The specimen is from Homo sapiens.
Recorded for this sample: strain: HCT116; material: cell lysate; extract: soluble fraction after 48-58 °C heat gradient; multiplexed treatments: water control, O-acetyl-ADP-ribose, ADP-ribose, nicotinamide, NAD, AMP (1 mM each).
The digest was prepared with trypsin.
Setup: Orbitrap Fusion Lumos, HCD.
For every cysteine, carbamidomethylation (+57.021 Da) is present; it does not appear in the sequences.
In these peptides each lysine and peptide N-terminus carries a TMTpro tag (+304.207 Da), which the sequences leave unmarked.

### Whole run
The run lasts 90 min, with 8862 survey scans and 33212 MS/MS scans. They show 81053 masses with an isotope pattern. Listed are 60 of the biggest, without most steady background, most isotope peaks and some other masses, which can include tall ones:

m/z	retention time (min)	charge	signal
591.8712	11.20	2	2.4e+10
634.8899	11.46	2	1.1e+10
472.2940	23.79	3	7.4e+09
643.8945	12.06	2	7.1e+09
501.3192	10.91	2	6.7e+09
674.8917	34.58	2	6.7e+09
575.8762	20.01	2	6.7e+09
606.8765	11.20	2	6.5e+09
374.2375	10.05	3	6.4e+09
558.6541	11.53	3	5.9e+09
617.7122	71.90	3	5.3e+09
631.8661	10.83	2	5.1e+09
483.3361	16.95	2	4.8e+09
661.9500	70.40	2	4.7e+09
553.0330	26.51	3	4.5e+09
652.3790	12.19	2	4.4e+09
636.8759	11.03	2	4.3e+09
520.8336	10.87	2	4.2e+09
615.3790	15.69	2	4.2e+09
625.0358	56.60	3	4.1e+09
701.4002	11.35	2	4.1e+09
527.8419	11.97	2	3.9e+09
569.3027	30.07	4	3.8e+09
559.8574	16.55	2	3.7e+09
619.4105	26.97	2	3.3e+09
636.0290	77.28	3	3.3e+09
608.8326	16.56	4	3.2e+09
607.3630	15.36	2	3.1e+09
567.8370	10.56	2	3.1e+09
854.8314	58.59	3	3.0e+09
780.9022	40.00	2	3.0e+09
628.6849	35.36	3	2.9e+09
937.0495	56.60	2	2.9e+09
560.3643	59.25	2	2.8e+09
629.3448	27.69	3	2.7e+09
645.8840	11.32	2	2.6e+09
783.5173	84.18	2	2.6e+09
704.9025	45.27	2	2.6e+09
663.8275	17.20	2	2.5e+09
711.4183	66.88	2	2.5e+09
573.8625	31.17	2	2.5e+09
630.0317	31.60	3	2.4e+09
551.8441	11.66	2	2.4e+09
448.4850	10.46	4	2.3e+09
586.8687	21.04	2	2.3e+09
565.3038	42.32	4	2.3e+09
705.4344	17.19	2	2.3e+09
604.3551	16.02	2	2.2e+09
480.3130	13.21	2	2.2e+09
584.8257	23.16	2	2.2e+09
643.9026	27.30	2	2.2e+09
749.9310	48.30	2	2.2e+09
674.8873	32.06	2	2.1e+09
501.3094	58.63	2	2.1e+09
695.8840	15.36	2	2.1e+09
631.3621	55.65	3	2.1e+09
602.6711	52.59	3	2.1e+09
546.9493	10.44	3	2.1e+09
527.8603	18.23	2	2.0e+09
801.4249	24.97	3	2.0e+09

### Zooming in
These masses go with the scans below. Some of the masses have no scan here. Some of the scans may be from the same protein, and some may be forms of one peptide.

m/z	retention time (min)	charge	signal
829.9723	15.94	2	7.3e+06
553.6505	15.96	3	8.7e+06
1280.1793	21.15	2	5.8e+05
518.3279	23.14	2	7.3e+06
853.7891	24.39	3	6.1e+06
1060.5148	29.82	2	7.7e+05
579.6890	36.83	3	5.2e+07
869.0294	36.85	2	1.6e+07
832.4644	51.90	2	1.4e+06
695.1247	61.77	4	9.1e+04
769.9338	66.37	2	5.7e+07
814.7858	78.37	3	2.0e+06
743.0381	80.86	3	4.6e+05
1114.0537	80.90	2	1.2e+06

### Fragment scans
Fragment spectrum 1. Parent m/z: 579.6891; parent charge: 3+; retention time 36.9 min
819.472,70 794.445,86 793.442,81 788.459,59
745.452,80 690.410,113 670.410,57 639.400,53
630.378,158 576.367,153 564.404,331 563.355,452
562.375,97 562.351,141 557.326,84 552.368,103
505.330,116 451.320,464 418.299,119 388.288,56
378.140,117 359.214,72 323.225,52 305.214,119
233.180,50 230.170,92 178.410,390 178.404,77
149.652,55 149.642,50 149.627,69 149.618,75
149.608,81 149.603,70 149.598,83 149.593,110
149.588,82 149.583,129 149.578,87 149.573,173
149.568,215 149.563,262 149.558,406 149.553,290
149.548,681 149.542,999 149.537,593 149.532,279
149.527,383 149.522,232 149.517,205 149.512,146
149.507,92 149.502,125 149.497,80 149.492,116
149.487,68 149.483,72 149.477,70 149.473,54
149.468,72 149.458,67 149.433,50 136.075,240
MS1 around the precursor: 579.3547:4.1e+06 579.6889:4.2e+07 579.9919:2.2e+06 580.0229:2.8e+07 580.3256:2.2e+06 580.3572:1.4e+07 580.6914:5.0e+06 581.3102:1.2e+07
Best match: LSANQQNILK, good
Source protein: Transmembrane protein 33 (TMEM33, P57088)
Fragment assignments:
305.214,whole tag
418.299,b1+
451.320,y1+
505.330,b2+
564.404,y2+
576.367,b3+
690.410,b4+

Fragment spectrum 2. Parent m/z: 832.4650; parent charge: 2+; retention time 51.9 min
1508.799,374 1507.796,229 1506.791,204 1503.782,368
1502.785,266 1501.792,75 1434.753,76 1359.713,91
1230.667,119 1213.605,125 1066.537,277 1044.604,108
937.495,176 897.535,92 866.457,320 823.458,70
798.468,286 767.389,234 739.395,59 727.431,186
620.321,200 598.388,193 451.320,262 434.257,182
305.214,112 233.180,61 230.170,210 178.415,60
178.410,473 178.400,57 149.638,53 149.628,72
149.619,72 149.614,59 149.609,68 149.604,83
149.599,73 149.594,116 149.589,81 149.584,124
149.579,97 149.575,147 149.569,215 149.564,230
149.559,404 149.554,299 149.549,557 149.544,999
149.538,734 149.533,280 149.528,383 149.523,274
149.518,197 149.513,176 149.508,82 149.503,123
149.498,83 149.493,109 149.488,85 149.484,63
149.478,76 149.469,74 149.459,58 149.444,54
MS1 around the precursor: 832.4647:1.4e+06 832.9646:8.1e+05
Best match: EGEFVAQ[Deamidated]FK, firm
Source protein: Proliferation-associated protein 2G4 (PA2G4, Q9UQ80)
Fragment assignments:
305.214,whole tag
434.257,b1+
451.320,y1+
598.388,y2+
620.321,b3+
727.431,y3+
739.395,a4+
767.389,b4+
798.468,y4+
823.458,precursor-H2O++
866.457,b5+
897.535,y5+
937.495,b6+
1044.604,y6+
1066.537,b7+
1213.605,b8+
1230.667,y8+

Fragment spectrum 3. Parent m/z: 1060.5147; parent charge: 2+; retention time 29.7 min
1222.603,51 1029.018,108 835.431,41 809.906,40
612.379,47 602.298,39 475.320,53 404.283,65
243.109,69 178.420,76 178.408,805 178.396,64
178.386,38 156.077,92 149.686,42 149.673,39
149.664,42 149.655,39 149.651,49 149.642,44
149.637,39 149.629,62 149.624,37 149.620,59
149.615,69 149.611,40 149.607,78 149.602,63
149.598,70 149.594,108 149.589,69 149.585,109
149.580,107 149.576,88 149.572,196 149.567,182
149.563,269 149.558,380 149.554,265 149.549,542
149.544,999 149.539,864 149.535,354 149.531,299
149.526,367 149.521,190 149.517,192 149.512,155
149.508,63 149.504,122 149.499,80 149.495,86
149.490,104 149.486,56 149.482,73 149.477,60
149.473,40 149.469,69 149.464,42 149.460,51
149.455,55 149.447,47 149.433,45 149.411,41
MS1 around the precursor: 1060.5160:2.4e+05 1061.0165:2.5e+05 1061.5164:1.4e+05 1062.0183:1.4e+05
Best match: not identified

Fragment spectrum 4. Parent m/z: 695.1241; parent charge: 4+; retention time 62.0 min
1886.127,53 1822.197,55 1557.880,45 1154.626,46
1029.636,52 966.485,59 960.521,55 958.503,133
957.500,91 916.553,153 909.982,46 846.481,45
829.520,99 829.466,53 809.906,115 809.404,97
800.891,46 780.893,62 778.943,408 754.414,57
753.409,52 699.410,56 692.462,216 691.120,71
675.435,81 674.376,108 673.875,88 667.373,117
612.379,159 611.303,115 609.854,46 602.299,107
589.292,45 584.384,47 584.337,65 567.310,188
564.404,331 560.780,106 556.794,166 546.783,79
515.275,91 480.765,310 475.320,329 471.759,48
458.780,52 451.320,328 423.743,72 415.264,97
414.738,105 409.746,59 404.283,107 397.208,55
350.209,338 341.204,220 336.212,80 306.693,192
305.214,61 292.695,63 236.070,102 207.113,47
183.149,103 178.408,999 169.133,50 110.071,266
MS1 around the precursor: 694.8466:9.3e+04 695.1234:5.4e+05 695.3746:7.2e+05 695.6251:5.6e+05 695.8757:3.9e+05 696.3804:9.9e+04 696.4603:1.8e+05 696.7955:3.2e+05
Best match: VAHSFNCTPIEGMLSHQLK, firm
Source protein: Proliferation-associated protein 2G4 (PA2G4, Q9UQ80)
Fragment assignments:
110.071,imm. H
305.214,whole tag
306.693,b3++
341.204,b4-H2O++
350.209,b4++
397.208,PIEG internal
404.283,b1+
414.738,b5-H2O++
415.264,y4++
423.743,b5++
451.320,y1+
458.780,y5++
471.759,b6-H2O++
475.320,b2+
480.765,b6++
560.780,b7++
564.404,y2+
584.384,a3+
602.299,b8-H2O++
611.303,b8++
612.379,b3+
673.875,y9++
674.376,y9++ isotope
675.435,y3-NH3+
692.462,y3+
699.410,b4+
778.943,y11++
780.893,b11++
800.891,b12-NH3++
809.404,b12++
809.906,b12++ isotope
829.466,y12++
829.520,y4+
846.481,b5+
916.553,y5+
957.500,y14-H2O++
960.521,b6+
1029.636,y6+

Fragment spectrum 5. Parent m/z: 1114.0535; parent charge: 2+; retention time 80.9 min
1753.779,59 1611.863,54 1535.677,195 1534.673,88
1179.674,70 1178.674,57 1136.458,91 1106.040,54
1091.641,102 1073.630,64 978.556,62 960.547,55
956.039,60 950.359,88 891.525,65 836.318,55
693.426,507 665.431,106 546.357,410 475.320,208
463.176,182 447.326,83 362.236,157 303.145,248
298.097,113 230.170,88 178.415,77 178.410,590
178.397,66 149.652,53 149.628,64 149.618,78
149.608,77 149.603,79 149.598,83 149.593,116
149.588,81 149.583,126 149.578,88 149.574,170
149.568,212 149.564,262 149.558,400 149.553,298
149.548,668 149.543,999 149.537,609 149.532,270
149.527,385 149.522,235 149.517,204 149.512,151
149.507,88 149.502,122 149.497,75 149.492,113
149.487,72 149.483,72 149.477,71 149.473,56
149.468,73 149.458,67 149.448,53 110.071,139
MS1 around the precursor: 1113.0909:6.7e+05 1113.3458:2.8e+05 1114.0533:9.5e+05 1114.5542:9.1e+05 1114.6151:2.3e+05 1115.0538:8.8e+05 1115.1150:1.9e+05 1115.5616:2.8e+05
Best match: GIAFPTSISVNNCVCHF, firm
Source protein: Proliferation-associated protein 2G4 (PA2G4, Q9UQ80)
Fragment assignments:
110.071,imm. H
303.145,y2+
362.236,b1+
447.326,a2+
463.176,y3+
475.320,b2+
546.357,b3+
665.431,a4+
693.426,b4+
836.318,y6+
891.525,b6+
950.359,y7+
960.547,b7-H2O+
978.556,b7+
1073.630,b8-H2O+
1091.641,b8+
1136.458,y9+
1178.674,b9+
1179.674,b9+ isotope
1534.673,y13+

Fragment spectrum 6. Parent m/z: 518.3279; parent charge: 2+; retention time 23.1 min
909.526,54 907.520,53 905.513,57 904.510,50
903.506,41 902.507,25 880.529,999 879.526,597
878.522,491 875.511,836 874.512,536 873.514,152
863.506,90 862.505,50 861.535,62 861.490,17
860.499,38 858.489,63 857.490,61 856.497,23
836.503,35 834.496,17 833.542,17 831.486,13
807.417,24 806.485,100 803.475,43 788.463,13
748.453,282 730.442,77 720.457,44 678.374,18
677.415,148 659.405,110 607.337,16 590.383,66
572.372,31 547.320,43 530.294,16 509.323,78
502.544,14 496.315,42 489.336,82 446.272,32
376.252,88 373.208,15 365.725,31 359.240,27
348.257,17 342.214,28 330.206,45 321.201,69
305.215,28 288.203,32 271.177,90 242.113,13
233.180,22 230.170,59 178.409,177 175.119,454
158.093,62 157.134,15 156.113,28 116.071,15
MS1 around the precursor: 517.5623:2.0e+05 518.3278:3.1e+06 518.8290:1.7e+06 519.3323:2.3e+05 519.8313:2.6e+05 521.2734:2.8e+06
Best match: ALTSALR, firm
Source protein: Transmembrane protein 33 (TMEM33, P57088)
Fragment assignments:
158.093,y1-NH3+
175.119,y1+
271.177,y2-NH3+
288.203,y2+
305.215,whole tag
342.214,y3-NH3+
348.257,a1+
359.240,y3+
373.208,LTSA internal
376.252,b1+
446.272,y4+
489.336,b2+
509.323,precursor-H2O++
530.294,y5-NH3+
547.320,y5+
572.372,b3-H2O+
590.383,b3+
659.405,b4-H2O+
677.415,b4+
720.457,a5+
730.442,b5-H2O+
748.453,b5+
833.542,a6+
861.535,b6+

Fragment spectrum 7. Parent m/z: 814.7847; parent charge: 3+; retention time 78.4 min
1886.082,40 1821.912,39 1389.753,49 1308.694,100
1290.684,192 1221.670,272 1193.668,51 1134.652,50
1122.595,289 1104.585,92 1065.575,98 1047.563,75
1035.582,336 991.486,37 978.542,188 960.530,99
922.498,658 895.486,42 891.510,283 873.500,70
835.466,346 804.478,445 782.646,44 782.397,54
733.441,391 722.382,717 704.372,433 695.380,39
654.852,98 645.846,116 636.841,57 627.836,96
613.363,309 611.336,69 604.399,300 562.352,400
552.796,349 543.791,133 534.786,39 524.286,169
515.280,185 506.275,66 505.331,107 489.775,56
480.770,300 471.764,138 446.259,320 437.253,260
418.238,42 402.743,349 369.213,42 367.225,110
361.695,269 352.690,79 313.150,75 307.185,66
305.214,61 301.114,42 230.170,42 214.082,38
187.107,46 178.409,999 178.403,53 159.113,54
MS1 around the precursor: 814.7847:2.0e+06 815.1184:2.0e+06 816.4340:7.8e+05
Best match: SLVEASSSGVSVLSLCE[Dehydrated]K, good
Source protein: Proliferation-associated protein 2G4 (PA2G4, Q9UQ80)
Fragment assignments:
159.113,VS-CO internal
187.107,VS internal
305.214,whole tag
352.690,y3-H2O++
361.695,y3++
418.238,y4++
505.331,b2+
562.352,y2+
604.399,b3+
704.372,y3-H2O+
722.382,y3+
733.441,b4+
804.478,b5+
835.466,y4+
873.500,b6-H2O+
891.510,b6+
922.498,y5+
960.530,b7-H2O+
978.542,b7+
1035.582,y6+
1047.563,b8-H2O+
1065.575,b8+
1104.585,b9-H2O+
1122.595,b9+
1134.652,y7+
1193.668,a10+
1221.670,b10+
1290.684,b11-H2O+
1308.694,b11+
1389.753,b12-H2O+
1821.912,y15-NH3+

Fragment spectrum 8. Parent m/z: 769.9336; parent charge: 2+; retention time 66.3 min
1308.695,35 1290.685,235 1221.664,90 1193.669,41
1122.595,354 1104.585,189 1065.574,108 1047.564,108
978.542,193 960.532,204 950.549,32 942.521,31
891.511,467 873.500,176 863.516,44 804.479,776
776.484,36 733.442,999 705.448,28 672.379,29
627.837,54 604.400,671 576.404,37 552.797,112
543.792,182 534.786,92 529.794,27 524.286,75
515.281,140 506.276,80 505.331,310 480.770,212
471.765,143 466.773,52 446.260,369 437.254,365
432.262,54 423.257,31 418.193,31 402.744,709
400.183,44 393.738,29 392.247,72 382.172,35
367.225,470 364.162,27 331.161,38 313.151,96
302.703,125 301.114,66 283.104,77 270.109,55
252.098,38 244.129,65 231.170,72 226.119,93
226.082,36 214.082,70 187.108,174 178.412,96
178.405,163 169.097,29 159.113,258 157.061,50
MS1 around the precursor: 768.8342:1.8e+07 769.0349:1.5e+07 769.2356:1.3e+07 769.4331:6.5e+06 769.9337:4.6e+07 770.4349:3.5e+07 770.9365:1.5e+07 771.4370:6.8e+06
Against scan 7, this peptide measures about 903.48 Da lighter. The peaks in common include that scan's b4+, b5+, b6+, b7+, b8+, b9+, b10+ and b11+. Shifted by that mass: that scan's y7+ to 231.170 (y2+ here).
Best match: SLVEASSSGVSVL, firm
Source protein: Proliferation-associated protein 2G4 (PA2G4, Q9UQ80)
Fragment assignments:
159.113,VS-CO internal
169.097,VS-H2O internal
187.108,VS internal
226.119,SGV-H2O internal
231.170,y2+
244.129,SGV internal
331.161,SSGV internal
392.247,b1+
505.331,b2+
576.404,a3+
604.400,b3+
705.448,a4+
733.442,b4+
776.484,a5+
804.479,b5+
863.516,a6+
873.500,b6-H2O+
891.511,b6+
950.549,a7+
960.532,b7-H2O+
978.542,b7+
1047.564,b8-H2O+
1065.574,b8+
1104.585,b9-H2O+
1122.595,b9+
1193.669,a10+
1221.664,b10+
1290.685,b11-H2O+
1308.695,b11+

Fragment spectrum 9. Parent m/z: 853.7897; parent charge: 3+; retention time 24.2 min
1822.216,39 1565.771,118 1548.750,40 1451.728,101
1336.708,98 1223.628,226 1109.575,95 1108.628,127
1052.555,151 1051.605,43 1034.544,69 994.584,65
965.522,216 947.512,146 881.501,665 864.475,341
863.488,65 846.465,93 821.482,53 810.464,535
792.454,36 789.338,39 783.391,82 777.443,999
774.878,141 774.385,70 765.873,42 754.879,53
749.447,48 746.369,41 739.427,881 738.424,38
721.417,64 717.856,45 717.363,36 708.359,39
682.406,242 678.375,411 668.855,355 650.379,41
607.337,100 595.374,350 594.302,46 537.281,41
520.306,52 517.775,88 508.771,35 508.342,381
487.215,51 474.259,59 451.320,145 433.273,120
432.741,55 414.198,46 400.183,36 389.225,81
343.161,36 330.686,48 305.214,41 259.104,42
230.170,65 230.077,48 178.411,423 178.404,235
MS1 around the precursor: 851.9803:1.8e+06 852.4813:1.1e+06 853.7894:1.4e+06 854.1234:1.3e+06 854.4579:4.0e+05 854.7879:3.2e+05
Best match: QSSAVSTSGNLN[Deamidated]GGIAAGSSGK, firm
Source protein: Set1/Ash2 histone methyltransferase complex subunit ASH2 (ASH2L, Q9UBL3)
Fragment assignments:
230.077,N[Deamidated]GG internal
259.104,SGN internal
305.214,whole tag
343.161,NLN[Deamidated] internal
400.183,GNLN[Deamidated] internal
432.741,y7-NH3++
433.273,b1+
451.320,y1+
508.342,y2+
520.306,b2+
595.374,y3+
607.337,b3+
650.379,a4+
678.375,b4+
682.406,y4+
721.417,y5-H2O+
739.427,y5+
749.447,a5+
777.443,b5+
792.454,y6-H2O+
810.464,y6+
846.465,b6-H2O+
863.488,y7-H2O+
864.475,b6+
881.501,y7+
947.512,b7-H2O+
965.522,b7+
994.584,y8+
1034.544,b8-H2O+
1051.605,y9+
1052.555,b8+
1108.628,y10+
1109.575,b9+
1223.628,b10+
1336.708,b11+
1451.728,b12+
1548.750,b14-NH3+
1565.771,b14+

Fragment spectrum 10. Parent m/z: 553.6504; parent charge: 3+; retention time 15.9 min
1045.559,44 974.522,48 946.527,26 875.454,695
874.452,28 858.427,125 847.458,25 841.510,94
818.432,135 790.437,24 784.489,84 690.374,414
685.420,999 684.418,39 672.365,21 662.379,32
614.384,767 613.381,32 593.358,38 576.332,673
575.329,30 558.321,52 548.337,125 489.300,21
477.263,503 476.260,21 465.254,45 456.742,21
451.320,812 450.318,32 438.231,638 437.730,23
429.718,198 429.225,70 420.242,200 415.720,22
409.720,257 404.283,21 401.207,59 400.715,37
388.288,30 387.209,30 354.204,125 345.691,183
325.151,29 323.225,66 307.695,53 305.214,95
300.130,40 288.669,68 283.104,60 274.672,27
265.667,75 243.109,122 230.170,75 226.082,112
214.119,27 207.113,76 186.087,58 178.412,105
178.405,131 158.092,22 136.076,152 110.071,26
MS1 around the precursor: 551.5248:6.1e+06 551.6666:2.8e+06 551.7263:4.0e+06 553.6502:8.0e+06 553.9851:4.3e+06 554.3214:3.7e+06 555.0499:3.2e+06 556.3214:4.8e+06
Best match: N[Deamidated]GVNQGVAYK, firm
Source protein: Set1/Ash2 histone methyltransferase complex subunit ASH2 (ASH2L, Q9UBL3)
Fragment assignments:
136.076,imm. Y
158.092,QG-CO internal
186.087,QG internal
214.119,VN internal
243.109,NQ internal
300.130,NQG internal
305.214,whole tag
307.695,y2++
420.242,b1+
451.320,y1+
477.263,b2+
548.337,a3+
558.321,b3-H2O+
576.332,b3+
614.384,y2+
662.379,a4+
672.365,b4-H2O+
685.420,y3+
690.374,b4+
784.489,y4+
790.437,a5+
818.432,b5+
841.510,y5+
847.458,a6+
858.427,b6-NH3+
875.454,b6+
946.527,a7+
974.522,b7+
1045.559,b8+

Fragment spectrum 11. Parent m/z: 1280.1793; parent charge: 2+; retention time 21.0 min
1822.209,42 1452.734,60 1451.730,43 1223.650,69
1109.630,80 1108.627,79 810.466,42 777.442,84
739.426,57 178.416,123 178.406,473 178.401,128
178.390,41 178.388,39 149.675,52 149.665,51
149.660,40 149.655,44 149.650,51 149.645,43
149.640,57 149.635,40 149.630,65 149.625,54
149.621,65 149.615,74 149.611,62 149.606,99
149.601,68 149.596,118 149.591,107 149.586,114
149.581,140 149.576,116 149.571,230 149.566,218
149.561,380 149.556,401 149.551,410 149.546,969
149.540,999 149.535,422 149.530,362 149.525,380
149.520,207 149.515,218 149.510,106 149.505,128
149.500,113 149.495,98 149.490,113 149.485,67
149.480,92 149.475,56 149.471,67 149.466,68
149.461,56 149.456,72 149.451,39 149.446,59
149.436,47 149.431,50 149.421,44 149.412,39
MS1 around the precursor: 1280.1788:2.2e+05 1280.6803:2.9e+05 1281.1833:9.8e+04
The same neutral mass as scan 9, in a different charge state, but 3 min earlier. The peaks in common include that scan's b5+, b12+, y5+, y6+ and y10+.
Best match: QSSAVSTSGNLN[Deamidated]GGIAAGSSGK, tentative
Source protein: Set1/Ash2 histone methyltransferase complex subunit ASH2 (ASH2L, Q9UBL3), if the peptide is right
Fragment assignments:
739.426,y5+
777.442,b5+
810.466,y6+
1108.627,y10+
1109.630,y10+ isotope
1223.650,y11+
1451.730,b12+
1452.734,b12+ isotope

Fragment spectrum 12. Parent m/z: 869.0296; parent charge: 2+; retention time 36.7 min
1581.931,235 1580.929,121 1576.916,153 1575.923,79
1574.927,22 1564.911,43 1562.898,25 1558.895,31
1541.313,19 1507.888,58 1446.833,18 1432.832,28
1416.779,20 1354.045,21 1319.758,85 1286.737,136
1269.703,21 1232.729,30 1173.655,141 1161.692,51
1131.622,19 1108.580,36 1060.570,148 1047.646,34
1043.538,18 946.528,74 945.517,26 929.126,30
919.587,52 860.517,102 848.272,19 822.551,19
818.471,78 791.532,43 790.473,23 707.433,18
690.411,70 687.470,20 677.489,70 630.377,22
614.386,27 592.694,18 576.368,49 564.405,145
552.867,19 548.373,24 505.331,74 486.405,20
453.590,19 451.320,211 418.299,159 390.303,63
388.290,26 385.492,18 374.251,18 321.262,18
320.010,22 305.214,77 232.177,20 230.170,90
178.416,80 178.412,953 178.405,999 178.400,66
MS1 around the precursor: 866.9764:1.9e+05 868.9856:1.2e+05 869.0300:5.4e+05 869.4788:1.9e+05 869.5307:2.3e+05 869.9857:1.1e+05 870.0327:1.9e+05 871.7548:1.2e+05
Same neutral mass as scan 1, in a different charge state and at about the same time. Recurring here: scan 1's b1+, b2+, b3+, b4+, y1+ and y2+.
Best match: LSANQQNILK, firm
Source protein: Transmembrane protein 33 (TMEM33, P57088)
Fragment assignments:
305.214,whole tag
390.303,a1+
418.299,b1+
451.320,y1+
505.331,b2+
548.373,a3+
564.405,y2+
576.368,b3+
677.489,y3+
690.411,b4+
790.473,a5+
791.532,y4+
818.471,b5+
860.517,precursor-NH3++
919.587,y5+
946.528,b6+
1043.538,b7-NH3+
1047.646,y6+
1060.570,b7+
1161.692,y7+
1173.655,b8+
1232.729,y8+
1269.703,b9-NH3+
1286.737,b9+
1319.758,y9+

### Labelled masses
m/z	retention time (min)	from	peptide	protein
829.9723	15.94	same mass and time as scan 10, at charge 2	N[Deamidated]GVNQGVAYK	ASH2L
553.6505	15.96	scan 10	N[Deamidated]GVNQGVAYK	ASH2L
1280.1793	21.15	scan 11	QSSAVSTSGNLN[Deamidated]GGIAAGSSGK (uncertain)	ASH2L, if the peptide is right
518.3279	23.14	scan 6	ALTSALR	TMEM33
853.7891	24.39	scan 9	QSSAVSTSGNLN[Deamidated]GGIAAGSSGK	ASH2L
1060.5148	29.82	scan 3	unassigned	-
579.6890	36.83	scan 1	LSANQQNILK	TMEM33
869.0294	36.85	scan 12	LSANQQNILK	TMEM33
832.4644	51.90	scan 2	EGEFVAQ[Deamidated]FK	PA2G4
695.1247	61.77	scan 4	VAHSFNCTPIEGMLSHQLK	PA2G4
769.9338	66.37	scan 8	SLVEASSSGVSVL	PA2G4
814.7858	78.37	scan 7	SLVEASSSGVSVLSLCE[Dehydrated]K	PA2G4
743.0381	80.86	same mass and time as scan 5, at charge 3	GIAFPTSISVNNCVCHF	PA2G4
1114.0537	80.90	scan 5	GIAFPTSISVNNCVCHF	PA2G4

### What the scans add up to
- Scans 1, 6 and 12: 2 peptides of Transmembrane protein 33 (TMEM33, P57088). These scans cover residues 63-69 and 149-158 of its 247 residues.
- Scans 2, 4, 5, 7 and 8: 5 peptides of Proliferation-associated protein 2G4 (PA2G4, Q9UQ80). These scans cover residues 34-51, 73-89, 173-191 and 312-320 of its 394 residues.
- Scans 9 and 10: 2 peptides of Set1/Ash2 histone methyltransferase complex subunit ASH2 (ASH2L, Q9UBL3). These scans cover residues 273-294 and 546-555 of its 628 residues. Scan 11 may belong here too.